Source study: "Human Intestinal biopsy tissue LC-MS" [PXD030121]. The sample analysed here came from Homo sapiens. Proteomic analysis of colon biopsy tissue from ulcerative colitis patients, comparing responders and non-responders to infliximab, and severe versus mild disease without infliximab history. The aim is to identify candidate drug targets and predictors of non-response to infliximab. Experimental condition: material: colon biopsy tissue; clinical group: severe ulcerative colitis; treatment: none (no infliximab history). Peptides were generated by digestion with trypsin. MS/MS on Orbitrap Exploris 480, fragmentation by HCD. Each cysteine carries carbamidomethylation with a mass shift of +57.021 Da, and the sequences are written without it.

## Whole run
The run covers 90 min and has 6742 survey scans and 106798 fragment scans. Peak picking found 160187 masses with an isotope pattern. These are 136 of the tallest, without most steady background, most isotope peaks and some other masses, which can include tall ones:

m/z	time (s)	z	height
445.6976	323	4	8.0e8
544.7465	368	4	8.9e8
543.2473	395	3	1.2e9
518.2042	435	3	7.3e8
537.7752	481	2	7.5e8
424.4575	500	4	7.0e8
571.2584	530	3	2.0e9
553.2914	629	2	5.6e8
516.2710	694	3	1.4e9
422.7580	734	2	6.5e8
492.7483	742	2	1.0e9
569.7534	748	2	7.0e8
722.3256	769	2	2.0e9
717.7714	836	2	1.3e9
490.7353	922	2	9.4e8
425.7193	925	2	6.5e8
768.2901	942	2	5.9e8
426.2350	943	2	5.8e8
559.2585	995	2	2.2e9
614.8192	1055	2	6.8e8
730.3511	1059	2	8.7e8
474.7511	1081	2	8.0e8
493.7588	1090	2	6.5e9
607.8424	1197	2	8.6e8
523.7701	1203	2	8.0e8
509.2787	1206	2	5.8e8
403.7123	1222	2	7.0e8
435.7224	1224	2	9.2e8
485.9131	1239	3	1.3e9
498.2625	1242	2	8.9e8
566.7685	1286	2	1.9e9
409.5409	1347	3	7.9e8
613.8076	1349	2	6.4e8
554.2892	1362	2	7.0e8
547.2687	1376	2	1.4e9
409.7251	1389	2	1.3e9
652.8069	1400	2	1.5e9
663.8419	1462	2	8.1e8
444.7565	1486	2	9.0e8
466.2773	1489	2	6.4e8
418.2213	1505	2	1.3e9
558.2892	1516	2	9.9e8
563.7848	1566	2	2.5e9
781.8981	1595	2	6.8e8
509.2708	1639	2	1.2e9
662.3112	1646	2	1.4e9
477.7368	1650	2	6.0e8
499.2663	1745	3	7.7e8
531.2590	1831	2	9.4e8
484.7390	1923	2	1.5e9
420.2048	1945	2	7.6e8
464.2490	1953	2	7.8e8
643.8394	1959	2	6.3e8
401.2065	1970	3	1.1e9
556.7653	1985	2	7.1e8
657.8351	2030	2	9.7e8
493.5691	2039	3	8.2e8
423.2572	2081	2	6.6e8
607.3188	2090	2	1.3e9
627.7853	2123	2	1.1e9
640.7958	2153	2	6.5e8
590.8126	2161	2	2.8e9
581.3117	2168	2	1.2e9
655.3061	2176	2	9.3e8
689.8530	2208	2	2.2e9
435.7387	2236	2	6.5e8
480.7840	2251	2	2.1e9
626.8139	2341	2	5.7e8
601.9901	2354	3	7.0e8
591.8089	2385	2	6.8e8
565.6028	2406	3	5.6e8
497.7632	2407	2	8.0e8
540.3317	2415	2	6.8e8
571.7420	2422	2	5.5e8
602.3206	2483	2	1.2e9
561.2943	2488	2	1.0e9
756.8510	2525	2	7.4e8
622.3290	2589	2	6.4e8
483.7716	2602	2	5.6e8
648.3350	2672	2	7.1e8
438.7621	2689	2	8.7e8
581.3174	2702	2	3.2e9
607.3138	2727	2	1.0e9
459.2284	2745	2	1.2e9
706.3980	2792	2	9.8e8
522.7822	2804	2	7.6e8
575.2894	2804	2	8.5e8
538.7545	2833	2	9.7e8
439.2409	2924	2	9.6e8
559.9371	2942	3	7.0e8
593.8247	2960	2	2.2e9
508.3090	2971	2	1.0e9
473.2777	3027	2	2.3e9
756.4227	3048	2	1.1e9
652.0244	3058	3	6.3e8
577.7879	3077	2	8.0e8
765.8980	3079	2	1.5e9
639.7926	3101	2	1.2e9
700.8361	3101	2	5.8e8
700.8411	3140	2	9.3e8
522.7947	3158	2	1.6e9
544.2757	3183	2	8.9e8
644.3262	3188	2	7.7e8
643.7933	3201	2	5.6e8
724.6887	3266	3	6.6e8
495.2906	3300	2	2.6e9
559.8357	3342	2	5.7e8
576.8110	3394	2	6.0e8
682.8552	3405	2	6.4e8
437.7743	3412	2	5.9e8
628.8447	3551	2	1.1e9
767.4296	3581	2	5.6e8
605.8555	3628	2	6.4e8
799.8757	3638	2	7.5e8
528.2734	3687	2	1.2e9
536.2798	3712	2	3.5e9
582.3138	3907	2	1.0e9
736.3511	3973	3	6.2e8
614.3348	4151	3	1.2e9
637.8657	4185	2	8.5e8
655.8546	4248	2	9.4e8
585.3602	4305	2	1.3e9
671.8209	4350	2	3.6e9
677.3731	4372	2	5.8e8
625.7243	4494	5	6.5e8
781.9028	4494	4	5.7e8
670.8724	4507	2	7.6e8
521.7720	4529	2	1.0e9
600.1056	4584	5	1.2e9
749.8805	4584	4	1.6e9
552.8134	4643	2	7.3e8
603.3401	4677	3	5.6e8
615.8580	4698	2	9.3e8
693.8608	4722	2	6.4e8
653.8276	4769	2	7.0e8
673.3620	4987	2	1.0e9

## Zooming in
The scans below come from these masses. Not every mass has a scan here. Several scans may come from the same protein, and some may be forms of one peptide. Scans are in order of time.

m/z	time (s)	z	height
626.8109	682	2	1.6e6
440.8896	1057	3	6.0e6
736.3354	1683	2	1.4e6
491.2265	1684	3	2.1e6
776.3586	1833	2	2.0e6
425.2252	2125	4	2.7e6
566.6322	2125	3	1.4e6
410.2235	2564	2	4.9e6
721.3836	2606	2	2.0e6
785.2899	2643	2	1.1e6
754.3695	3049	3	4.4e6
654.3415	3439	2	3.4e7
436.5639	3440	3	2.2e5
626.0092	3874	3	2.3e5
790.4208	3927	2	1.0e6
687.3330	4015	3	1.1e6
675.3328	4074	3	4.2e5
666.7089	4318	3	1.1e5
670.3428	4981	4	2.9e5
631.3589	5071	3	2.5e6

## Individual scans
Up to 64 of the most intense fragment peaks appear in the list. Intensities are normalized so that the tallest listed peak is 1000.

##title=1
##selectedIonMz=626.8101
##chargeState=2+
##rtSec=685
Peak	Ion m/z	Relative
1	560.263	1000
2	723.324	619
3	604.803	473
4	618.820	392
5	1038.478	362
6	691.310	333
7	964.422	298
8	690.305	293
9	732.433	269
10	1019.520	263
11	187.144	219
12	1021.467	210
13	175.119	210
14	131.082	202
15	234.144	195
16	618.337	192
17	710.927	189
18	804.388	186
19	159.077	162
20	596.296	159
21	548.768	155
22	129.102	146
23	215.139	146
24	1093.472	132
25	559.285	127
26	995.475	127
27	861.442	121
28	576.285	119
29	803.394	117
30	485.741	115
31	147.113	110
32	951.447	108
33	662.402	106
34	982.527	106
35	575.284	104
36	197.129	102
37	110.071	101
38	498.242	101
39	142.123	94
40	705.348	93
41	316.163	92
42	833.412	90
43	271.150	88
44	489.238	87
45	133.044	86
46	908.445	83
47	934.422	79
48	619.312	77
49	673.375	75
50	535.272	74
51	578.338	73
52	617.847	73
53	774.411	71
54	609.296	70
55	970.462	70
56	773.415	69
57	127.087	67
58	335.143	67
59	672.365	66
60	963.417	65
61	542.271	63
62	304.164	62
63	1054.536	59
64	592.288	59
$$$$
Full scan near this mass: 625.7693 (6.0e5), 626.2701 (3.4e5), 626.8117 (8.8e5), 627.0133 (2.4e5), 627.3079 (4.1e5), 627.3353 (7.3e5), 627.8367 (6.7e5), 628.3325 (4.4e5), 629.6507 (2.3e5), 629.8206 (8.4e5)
Peptide: LTSGK[+43.0058]YPQCR [90%]
Interpreted peaks:
mz,ion
175.119,y1+
560.263,y4+
723.324,y5+
951.447,y7+
1038.478,y8+
215.139,b2+
934.422,y7-NH3+
197.129,b2-H2O+
187.144,a2+
316.163,internal-SGK[+43.0058]
133.044,imm. C(cam)

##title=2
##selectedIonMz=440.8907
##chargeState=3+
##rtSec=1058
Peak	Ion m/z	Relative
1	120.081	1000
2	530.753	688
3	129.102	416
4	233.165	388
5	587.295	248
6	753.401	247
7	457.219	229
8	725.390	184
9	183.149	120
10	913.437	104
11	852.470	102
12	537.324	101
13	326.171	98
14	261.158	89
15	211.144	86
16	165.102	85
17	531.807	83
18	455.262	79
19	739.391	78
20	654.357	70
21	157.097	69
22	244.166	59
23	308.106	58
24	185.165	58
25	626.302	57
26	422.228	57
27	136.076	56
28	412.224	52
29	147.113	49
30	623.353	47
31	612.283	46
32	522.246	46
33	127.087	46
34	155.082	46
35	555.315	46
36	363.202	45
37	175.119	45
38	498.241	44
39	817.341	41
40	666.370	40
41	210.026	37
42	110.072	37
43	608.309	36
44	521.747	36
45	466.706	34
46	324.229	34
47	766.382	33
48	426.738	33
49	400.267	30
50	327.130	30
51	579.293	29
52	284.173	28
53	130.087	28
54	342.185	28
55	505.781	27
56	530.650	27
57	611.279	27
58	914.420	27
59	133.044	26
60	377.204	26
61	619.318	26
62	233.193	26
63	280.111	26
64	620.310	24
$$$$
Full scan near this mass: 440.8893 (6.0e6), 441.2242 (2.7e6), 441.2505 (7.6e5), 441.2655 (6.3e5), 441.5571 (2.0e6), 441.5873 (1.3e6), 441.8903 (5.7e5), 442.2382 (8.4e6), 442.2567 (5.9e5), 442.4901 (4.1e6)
Peptide: FLFCSEHRPK [99%]
Interpreted peaks:
mz,ion
147.113,y1+
244.166,y2+
400.267,y3+
537.324,y4+
666.370,y5+
753.401,y6+
377.204,y6++
913.437,y7+
457.219,y7++
530.753,y8++
587.295,y9++
261.158,b2+
129.102,y1-H2O+
130.087,y1-NH3+
521.747,y8-H2O++
522.246,y8-NH3++
233.165,a2+
280.111,internal-FC-CO
308.106,internal-FC
110.072,imm. H
120.081,imm. F
133.044,imm. C(cam)

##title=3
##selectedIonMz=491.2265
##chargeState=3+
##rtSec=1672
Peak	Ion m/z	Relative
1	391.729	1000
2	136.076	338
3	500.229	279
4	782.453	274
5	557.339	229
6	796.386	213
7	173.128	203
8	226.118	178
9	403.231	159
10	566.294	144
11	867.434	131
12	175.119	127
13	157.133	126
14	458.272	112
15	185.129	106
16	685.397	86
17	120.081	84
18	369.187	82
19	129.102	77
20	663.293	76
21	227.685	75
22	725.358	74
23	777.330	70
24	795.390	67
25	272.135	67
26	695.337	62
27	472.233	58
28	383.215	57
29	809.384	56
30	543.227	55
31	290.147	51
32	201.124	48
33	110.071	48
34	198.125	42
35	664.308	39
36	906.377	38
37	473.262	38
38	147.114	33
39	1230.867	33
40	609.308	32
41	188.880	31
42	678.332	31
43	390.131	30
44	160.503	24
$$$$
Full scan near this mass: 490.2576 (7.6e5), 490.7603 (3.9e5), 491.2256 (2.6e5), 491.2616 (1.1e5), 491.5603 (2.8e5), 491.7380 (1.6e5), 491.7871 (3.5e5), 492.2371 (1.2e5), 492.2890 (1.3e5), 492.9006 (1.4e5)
Peptide: RDPMYNEYLDR [99%]
Interpreted peaks:
mz,ion
175.119,y1+
290.147,y2+
403.231,y3+
566.294,y4+
695.337,y5+
809.384,y6+
272.135,b2+
369.187,b3+
500.229,b4+
663.293,b5+
777.330,b6+
906.377,b7+
472.233,a4+
136.076,imm. Y
Likely interfering peptide: SIPQVSPVR/2 at m/z 491.79, with b2+ 201.124, y4+ 458.272, y5+ 557.339, y6+ 685.397, y7+ 782.453

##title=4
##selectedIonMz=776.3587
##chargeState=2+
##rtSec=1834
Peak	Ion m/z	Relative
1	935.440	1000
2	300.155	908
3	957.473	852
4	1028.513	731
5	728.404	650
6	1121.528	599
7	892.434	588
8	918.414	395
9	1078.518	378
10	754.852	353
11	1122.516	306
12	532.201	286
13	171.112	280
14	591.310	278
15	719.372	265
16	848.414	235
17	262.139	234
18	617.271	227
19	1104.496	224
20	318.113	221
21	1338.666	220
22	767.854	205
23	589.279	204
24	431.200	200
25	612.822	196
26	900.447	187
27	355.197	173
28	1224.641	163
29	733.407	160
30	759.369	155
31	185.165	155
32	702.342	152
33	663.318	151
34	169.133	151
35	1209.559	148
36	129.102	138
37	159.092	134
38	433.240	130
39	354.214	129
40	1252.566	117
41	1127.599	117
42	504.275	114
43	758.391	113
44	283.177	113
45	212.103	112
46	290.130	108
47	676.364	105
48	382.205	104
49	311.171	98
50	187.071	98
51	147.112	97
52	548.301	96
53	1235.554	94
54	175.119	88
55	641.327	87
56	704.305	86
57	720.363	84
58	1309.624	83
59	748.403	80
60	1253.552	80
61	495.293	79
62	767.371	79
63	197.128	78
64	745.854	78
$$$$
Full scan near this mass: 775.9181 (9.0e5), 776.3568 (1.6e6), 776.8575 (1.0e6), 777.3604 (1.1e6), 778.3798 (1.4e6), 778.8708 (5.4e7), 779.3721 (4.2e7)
Peptide: LGEMWSEQSAK[+43.0058]DK [90%]
Interpreted peaks:
mz,ion
147.112,y1+
262.139,y2+
433.240,y3+
504.275,y4+
591.310,y5+
719.372,y6+
848.414,y7+
935.440,y8+
1121.528,y9+
1252.566,y10+
171.112,b2+
300.155,b3+
431.200,b4+
617.271,b5+
704.305,b6+
129.102,y1-H2O+
702.342,y6-NH3+
918.414,y8-NH3+
1104.496,y9-NH3+
1235.554,y10-NH3+
589.279,a5+
767.854,precursor-NH3++
187.071,internal-GE
318.113,internal-GEM
159.092,imm. W

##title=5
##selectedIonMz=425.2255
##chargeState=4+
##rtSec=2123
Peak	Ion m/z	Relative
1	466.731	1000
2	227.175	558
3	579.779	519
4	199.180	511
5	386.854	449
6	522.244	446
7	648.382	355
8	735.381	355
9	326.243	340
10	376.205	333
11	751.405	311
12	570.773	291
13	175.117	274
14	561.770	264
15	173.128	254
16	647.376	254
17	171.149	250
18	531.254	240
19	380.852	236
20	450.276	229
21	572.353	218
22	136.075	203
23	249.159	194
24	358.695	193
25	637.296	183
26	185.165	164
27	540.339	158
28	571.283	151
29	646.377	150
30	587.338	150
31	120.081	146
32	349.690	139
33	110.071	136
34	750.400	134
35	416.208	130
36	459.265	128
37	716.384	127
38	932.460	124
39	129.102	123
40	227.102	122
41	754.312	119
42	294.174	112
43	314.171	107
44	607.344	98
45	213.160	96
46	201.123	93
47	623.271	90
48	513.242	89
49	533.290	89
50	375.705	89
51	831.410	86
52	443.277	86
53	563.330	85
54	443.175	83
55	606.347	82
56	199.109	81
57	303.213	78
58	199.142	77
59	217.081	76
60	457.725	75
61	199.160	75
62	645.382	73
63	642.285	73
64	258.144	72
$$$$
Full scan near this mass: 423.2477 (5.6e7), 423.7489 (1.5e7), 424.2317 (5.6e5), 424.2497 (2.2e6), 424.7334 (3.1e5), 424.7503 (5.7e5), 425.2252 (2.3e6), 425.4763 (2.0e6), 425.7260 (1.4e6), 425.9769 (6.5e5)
Peptide: LLVVDPETDEHFKR [99%]
Interpreted peaks:
mz,ion
175.117,y1+
303.213,y2+
587.338,y4+
294.174,y4++
716.384,y5+
358.695,y5++
831.410,y6+
416.208,y6++
932.460,y7+
466.731,y7++
531.254,y8++
579.779,y9++
386.854,y9+++
637.296,y10++
227.175,b2+
326.243,b3+
540.339,b5+
349.690,y5-H2O++
457.725,y7-H2O++
522.244,y8-H2O++
570.773,y9-H2O++
199.180,a2+
171.149,internal-VV-CO
185.165,internal-LV-CO
199.109,internal-PE-CO
199.142,internal-VV
213.160,internal-LV
217.081,internal-TD
227.102,internal-PE
314.171,internal-VVD
443.175,internal-DPET
110.071,imm. H
120.081,imm. F

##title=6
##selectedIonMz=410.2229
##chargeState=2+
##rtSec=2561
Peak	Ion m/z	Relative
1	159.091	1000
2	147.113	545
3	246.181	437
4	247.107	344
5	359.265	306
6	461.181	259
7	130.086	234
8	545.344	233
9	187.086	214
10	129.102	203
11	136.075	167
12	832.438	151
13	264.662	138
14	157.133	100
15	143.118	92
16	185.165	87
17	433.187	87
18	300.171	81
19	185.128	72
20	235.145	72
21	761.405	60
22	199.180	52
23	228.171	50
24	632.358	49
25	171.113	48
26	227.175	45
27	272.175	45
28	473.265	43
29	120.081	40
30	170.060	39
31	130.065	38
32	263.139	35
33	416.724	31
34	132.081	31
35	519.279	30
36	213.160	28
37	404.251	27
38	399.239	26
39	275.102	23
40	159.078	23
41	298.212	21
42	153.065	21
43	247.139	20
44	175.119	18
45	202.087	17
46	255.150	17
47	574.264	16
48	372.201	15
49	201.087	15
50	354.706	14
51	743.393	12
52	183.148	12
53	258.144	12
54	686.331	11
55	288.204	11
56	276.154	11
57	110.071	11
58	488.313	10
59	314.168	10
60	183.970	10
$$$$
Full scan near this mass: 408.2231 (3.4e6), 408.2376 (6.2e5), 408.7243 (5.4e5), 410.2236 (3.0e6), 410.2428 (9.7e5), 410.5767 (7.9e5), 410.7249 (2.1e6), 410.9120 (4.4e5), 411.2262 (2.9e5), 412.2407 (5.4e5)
Peptide: ATQCLVK [65%]
Interpreted peaks:
mz,ion
147.113,y1+
246.181,y2+
359.265,y3+
461.181,b4+
574.264,b5+
129.102,y1-H2O+
130.086,y1-NH3+
228.171,y2-H2O+
433.187,a4+
Likely interfering peptide: VAILAELDKEK/3 at m/z 410.24, with b2+ 171.113, y2+ 276.154, y3+ 404.251, y4+ 519.279, y5+ 632.358, y6+ 761.405, y7+ 832.438

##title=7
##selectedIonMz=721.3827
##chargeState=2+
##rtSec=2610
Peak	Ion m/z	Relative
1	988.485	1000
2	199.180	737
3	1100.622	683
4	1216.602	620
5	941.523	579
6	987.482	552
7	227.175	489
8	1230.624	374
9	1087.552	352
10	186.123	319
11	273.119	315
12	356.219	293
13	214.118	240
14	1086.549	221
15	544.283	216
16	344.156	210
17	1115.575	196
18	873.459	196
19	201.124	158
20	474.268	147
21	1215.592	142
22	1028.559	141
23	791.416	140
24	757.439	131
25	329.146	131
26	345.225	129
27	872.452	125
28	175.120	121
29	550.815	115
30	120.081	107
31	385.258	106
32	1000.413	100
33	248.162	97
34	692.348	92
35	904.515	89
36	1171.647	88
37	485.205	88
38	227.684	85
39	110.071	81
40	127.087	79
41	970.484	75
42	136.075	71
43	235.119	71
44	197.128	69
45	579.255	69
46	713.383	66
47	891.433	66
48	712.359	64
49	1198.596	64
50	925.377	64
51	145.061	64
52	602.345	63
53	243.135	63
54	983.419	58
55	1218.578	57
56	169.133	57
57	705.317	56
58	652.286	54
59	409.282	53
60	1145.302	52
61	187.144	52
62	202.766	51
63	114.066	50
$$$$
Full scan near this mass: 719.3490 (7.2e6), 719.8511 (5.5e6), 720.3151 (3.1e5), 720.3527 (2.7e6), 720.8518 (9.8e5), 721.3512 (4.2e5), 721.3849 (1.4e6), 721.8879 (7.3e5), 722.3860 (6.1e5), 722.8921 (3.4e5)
Peptide: LIEVN[+0.9840]GQNVEGLR [99%]
Interpreted peaks:
mz,ion
175.120,y1+
345.225,y3+
474.268,y4+
872.452,y8+
987.482,y9+
1086.549,y10+
1215.592,y11+
227.175,b2+
356.219,b3+
199.180,a2+

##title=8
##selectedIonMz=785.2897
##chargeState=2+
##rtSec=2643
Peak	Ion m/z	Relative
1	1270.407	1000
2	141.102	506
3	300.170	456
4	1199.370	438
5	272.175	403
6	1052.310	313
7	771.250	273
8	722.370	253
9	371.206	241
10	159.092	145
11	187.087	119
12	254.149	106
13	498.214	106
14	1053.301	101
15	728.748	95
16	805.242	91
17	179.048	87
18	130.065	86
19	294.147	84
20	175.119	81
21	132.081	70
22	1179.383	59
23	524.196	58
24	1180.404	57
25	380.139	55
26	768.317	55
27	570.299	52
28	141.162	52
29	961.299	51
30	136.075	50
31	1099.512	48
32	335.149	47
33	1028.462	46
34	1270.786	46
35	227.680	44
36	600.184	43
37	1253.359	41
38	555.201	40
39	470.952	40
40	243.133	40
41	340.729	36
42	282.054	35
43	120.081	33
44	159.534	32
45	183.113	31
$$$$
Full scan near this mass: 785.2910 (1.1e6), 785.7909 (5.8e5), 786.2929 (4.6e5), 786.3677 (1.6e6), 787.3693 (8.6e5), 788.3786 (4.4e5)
Peptide: not identified

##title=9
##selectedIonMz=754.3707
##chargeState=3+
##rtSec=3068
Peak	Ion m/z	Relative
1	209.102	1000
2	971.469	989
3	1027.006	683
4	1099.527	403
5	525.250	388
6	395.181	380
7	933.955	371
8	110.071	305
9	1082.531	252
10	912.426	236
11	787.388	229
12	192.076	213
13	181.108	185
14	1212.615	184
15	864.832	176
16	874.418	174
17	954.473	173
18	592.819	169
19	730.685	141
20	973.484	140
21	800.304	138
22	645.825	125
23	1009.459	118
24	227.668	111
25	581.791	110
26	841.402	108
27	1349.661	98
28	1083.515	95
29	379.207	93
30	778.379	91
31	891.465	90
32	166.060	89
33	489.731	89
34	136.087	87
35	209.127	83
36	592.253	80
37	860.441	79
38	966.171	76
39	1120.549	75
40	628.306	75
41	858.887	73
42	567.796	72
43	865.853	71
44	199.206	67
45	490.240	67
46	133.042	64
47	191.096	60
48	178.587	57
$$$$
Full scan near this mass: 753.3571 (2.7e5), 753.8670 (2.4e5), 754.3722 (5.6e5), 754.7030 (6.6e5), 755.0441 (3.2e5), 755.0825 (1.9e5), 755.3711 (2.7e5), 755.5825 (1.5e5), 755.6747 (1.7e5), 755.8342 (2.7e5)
Peptide: AHWFEIQHIQPSPLQCNR [99%]
Interpreted peaks:
mz,ion
787.388,y6+
874.418,y7+
971.469,y8+
1099.527,y9+
1212.615,y10+
1349.661,y11+
860.441,y14++
933.955,y15++
1027.006,y16++
209.102,b2+
395.181,b3+
912.426,b7+
525.250,b8++
581.791,b9++
645.825,b10++
191.096,b2-H2O+
181.108,a2+
379.207,internal-IQH
110.071,imm. H
133.042,imm. C(cam)

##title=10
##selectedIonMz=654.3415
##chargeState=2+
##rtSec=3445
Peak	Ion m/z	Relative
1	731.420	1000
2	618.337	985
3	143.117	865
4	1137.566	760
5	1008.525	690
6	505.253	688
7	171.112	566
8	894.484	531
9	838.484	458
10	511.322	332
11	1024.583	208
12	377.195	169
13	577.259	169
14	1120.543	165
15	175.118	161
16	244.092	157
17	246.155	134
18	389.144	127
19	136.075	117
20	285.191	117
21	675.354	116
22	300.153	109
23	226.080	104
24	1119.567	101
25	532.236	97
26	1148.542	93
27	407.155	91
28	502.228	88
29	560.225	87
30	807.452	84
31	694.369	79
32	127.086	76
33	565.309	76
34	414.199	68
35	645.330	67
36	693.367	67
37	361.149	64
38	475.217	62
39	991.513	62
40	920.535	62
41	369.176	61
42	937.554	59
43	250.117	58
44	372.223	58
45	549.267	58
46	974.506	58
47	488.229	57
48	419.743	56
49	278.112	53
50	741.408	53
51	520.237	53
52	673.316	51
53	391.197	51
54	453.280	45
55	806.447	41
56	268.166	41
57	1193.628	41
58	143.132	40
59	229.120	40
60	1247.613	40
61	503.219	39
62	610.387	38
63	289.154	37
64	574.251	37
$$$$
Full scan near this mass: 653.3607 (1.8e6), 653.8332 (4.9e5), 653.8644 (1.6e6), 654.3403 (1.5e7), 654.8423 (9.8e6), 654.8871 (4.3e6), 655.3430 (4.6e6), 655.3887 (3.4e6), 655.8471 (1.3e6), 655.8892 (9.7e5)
Peptide: AVENYLIQMAR [99%]
Interpreted peaks:
mz,ion
175.118,y1+
246.155,y2+
377.195,y3+
505.253,y4+
618.337,y5+
731.420,y6+
894.484,y7+
1008.525,y8+
1137.566,y9+
171.112,b2+
300.153,b3+
414.199,b4+
577.259,b5+
488.229,y4-NH3+
1119.567,y9-H2O+
1120.543,y9-NH3+
673.316,b6-NH3+
143.117,a2+
549.267,a5+
645.330,precursor-H2O++
226.080,internal-EN-H2O
244.092,internal-EN
250.117,internal-NY-CO
278.112,internal-NY
389.144,internal-ENY-H2O
391.197,internal-NYL
407.155,internal-ENY
520.237,internal-ENYL
136.075,imm. Y

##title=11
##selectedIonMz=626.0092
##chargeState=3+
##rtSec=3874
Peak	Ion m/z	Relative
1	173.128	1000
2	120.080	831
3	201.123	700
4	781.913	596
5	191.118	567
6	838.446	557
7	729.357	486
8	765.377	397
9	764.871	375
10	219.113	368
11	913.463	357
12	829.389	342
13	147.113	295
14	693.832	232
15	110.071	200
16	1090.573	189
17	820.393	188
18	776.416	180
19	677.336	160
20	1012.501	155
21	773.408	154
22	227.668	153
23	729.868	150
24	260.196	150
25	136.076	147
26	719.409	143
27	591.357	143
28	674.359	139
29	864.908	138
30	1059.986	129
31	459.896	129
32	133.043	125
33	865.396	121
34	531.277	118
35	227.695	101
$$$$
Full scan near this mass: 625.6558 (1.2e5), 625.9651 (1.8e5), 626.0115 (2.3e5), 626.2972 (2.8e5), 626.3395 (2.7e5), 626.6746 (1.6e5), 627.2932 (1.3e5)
Peptide: SLLSQEKEELQMSLLK [99%]
Interpreted peaks:
mz,ion
147.113,y1+
260.196,y2+
591.357,y5+
719.409,y6+
1090.573,y9+
674.359,y11++
781.913,y13++
838.446,y14++
201.123,b2+
729.868,y12-NH3++
773.408,y13-NH3++
173.128,a2+

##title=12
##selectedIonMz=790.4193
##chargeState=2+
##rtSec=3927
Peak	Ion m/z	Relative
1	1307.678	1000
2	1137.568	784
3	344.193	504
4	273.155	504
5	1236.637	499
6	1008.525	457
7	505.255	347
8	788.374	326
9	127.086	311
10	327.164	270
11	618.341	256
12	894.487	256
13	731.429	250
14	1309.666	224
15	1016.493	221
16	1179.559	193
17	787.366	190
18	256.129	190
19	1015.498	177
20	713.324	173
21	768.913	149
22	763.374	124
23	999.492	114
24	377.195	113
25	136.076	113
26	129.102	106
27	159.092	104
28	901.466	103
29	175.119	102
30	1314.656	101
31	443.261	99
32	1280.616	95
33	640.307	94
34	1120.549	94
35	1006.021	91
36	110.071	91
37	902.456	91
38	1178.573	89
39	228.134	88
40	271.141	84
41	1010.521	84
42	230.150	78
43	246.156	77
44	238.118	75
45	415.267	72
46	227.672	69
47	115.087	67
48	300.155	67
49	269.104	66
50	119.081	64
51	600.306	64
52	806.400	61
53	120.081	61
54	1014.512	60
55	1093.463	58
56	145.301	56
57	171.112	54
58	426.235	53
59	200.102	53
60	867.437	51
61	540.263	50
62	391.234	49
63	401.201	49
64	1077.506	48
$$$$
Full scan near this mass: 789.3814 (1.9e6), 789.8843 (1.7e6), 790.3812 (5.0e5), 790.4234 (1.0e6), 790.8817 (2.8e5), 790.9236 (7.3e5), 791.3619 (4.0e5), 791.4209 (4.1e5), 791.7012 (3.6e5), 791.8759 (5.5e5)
Compared with scan 10, this peptide measures about 272.16 Da heavier. Recurring here: scan 10's y2+, y3+, y4+, y5+, y6+, y7+, y8+ and y9+. Moved by the same mass: scan 10's b2+ to 443.261 (b4+ here).
Peptide: TK[+43.0058]AVENYLIQMAR [90%]
Interpreted peaks:
mz,ion
175.119,y1+
246.156,y2+
377.195,y3+
505.255,y4+
618.341,y5+
731.429,y6+
894.487,y7+
1008.525,y8+
1137.568,y9+
1236.637,y10+
1307.678,y11+
273.155,b2+
344.193,b3+
443.261,b4+
1120.549,y9-NH3+
256.129,b2-NH3+
327.164,b3-NH3+
426.235,b4-NH3+
415.267,a4+
171.112,internal-AV
300.155,internal-AVE
136.076,imm. Y

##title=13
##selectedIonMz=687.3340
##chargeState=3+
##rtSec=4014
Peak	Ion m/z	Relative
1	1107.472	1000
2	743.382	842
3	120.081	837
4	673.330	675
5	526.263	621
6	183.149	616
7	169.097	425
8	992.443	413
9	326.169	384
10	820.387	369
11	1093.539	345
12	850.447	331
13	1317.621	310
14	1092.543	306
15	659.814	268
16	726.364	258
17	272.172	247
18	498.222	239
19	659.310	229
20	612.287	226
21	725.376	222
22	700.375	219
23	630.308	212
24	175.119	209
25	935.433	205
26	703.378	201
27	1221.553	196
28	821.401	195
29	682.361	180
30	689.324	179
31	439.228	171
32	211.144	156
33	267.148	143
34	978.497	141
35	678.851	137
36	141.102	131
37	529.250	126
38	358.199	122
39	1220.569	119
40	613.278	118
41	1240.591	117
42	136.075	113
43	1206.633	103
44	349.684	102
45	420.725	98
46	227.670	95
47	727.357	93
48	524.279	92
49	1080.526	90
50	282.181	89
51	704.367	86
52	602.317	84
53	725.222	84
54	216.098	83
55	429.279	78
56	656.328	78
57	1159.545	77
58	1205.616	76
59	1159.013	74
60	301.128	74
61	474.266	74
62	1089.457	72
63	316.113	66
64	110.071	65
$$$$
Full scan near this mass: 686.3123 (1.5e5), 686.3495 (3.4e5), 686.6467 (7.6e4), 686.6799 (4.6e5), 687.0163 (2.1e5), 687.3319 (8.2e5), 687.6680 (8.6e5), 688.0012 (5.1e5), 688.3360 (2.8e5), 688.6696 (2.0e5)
Peptide: YHGK[+43.0058]TIPIDGDFFSYTR [90%]
Interpreted peaks:
mz,ion
175.119,y1+
439.228,y3+
526.263,y4+
673.330,y5+
820.387,y6+
935.433,y7+
992.443,y8+
1107.472,y9+
1220.569,y10+
1317.621,y11+
659.310,y11++
301.128,b2+
529.250,b4+
630.308,b5+
743.382,b6+
420.725,b7++
1240.591,b11+
1089.457,y9-H2O+
612.287,b5-H2O+
613.278,b5-NH3+
725.376,b6-H2O+
726.364,b6-NH3+
183.149,internal-IP-CO
211.144,internal-IP
326.169,internal-PID
498.222,internal-PIDGD
110.071,imm. H
120.081,imm. F
136.075,imm. Y
659.814,y11++ isotope

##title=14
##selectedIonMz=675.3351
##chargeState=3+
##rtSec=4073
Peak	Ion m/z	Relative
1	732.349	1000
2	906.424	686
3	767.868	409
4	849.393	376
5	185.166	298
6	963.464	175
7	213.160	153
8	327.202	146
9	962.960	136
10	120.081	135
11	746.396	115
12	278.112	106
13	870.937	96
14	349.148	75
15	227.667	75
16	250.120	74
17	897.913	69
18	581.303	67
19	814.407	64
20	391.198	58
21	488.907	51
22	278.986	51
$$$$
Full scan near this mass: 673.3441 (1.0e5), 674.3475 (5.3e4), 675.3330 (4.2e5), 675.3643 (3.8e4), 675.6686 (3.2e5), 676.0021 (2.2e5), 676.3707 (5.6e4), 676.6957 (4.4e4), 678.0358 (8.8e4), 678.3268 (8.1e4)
Peptide: VLNYAPGPLDTDMQQLAR with a sodium ion in place of a proton (+21.982 Da) (unlocalised) [40%]
Interpreted peaks:
mz,ion
746.396,y6+
732.349,y13++
767.868,y14++
849.393,y15++
906.424,y16++
962.960,y17++
213.160,b2+
327.202,b3+
897.913,y16-NH3++
185.166,a2+
250.120,internal-NY-CO
278.112,internal-NY
349.148,internal-NYA
391.198,internal-LNY
963.464,y17++ isotope

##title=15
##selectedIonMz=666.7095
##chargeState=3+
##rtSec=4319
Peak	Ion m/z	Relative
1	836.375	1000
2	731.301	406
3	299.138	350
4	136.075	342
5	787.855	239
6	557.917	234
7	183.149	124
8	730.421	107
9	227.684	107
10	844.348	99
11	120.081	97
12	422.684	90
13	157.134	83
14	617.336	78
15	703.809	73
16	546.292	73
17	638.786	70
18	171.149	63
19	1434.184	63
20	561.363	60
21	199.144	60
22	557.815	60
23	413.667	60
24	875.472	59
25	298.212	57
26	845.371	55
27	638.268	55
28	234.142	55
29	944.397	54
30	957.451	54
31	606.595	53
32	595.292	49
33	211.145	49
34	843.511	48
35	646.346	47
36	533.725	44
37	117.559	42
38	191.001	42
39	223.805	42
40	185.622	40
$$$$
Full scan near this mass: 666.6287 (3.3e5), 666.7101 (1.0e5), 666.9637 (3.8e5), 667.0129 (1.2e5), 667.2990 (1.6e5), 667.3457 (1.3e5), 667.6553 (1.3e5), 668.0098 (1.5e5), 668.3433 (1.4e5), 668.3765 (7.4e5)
Peptide: VVVLSPGTLQEDQATLLSK [90%]
Interpreted peaks:
mz,ion
234.142,y2+
561.363,y5+
875.472,y8+
199.144,b2+
298.212,b3+
171.149,a2+

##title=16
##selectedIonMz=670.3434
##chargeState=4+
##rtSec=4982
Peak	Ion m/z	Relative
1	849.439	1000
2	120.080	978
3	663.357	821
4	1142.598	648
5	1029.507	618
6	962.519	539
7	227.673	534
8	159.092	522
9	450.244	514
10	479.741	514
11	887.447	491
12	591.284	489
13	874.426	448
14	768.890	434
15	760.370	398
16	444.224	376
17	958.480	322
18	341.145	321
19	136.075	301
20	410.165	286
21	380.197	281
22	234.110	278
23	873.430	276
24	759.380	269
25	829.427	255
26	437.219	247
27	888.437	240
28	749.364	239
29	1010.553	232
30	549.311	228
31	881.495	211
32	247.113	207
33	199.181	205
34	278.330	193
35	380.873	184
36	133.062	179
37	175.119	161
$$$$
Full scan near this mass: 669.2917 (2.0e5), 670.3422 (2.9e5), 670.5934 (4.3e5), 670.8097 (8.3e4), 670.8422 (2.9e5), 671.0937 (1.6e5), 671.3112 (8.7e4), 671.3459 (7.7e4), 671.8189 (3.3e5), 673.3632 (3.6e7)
Peptide: PGPGAGPGPAAGAALPDQSFLWNVFQR [99%]
Interpreted peaks:
mz,ion
175.119,y1+
450.244,y3+
549.311,y4+
663.357,y5+
849.439,y6+
962.519,y7+
768.890,y12++
380.197,b5+
437.219,b6+
591.284,b8+
759.380,b10+
887.447,b12+
958.480,b13+
1029.507,b14+
1142.598,b15+
760.370,y12-NH3++
341.145,internal-PDQ
120.080,imm. F
159.092,imm. W

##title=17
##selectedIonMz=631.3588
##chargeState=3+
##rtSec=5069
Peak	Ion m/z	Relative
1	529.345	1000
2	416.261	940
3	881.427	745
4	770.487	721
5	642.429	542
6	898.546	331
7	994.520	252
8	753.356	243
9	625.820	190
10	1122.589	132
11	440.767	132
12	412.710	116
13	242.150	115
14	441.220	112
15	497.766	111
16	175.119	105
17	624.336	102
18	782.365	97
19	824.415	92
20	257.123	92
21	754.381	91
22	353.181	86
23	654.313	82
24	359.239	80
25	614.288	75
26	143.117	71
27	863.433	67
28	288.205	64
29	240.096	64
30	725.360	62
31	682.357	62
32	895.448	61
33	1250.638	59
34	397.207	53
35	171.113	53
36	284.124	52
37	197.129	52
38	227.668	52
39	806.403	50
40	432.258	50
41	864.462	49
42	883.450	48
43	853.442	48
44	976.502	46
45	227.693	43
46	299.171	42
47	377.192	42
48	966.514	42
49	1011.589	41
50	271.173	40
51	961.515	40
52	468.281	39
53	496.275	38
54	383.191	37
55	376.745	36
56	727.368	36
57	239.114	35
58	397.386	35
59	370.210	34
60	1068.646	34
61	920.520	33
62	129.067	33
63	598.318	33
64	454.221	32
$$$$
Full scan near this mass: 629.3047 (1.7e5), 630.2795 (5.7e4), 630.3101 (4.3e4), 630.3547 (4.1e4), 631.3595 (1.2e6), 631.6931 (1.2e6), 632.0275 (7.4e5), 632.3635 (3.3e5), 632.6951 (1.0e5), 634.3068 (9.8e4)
Peptide: VPADLGAEAGLQQLLGALR [98%]
Interpreted peaks:
mz,ion
175.119,y1+
288.205,y2+
359.239,y3+
416.261,y4+
529.345,y5+
642.429,y6+
770.487,y7+
898.546,y8+
1068.646,y10+
197.129,b2+
383.191,b4+
496.275,b5+
624.336,b7+
824.415,b9+
994.520,b11+
1250.638,b13+
271.173,y2-NH3+
806.403,b9-H2O+
863.433,b10-H2O+
976.502,b11-H2O+
468.281,a5+
129.067,internal-GA
143.117,internal-LG-CO
171.113,internal-LG
242.150,internal-LQ
257.123,internal-QQ
284.124,internal-PAD
299.171,internal-GLQ
370.210,internal-LQQ
397.207,internal-PADL

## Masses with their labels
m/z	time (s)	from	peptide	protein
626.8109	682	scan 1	LTSGK[+43.0058]YPQCR	RNASE6
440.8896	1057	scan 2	FLFCSEHRPK	HMGB2
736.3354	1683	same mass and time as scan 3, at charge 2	RDPMYNEYLDR	GET4
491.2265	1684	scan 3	RDPMYNEYLDR	GET4
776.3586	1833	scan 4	LGEMWSEQSAK[+43.0058]DK	HMGB2
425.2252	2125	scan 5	LLVVDPETDEHFKR	NHERF2
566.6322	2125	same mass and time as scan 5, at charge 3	LLVVDPETDEHFKR	NHERF2
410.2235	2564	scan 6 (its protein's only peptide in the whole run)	ATQCLVK (uncertain)	WDR62, if the peptide is right (rests on one peptide)
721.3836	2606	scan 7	LIEVN[+0.9840]GQNVEGLR	NHERF2
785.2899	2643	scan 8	unknown	-
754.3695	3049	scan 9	AHWFEIQHIQPSPLQCNR	RNASE6
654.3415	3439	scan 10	AVENYLIQMAR	PDCD5
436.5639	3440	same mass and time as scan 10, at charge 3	AVENYLIQMAR	PDCD5
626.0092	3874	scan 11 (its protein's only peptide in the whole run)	SLLSQEKEELQMSLLK	TRIP11 (rests on one peptide)
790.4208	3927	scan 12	TK[+43.0058]AVENYLIQMAR	PDCD5
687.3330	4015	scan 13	YHGK[+43.0058]TIPIDGDFFSYTR	ALDH2
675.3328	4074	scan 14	VLNYAPGPLDTDMQQLAR with a sodium ion in place of a proton (+21.982 Da); the site is not settled (only a guess)	SPR, if the peptide is right
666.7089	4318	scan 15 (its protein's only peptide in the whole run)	VVVLSPGTLQEDQATLLSK	AP5Z1 (rests on one peptide)
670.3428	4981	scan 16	PGPGAGPGPAAGAALPDQSFLWNVFQR	PDCD6
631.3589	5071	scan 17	VPADLGAEAGLQQLLGALR	SPR

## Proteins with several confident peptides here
- Scans 1 and 9: 2 peptides of Ribonuclease K6 (RNASE6, Q93091). These scans cover residues 31-48 and 106-115 of its 150 residues.
- Scans 2 and 4: 2 peptides of High mobility group protein B2 (HMGB2, P26583). These scans cover residues 103-112 and 129-141 of its 209 residues.
- Scans 5 and 7: 2 peptides of Na(+)/H(+) exchange regulatory cofactor NHE-RF2 (NHERF2, Q15599). These scans cover residues 196-208 and 225-238 of its 337 residues.
- Scans 10 and 12: 2 peptides of Programmed cell death protein 5 (PDCD5, O14737). These scans cover residues 67-79 of its 125 residues.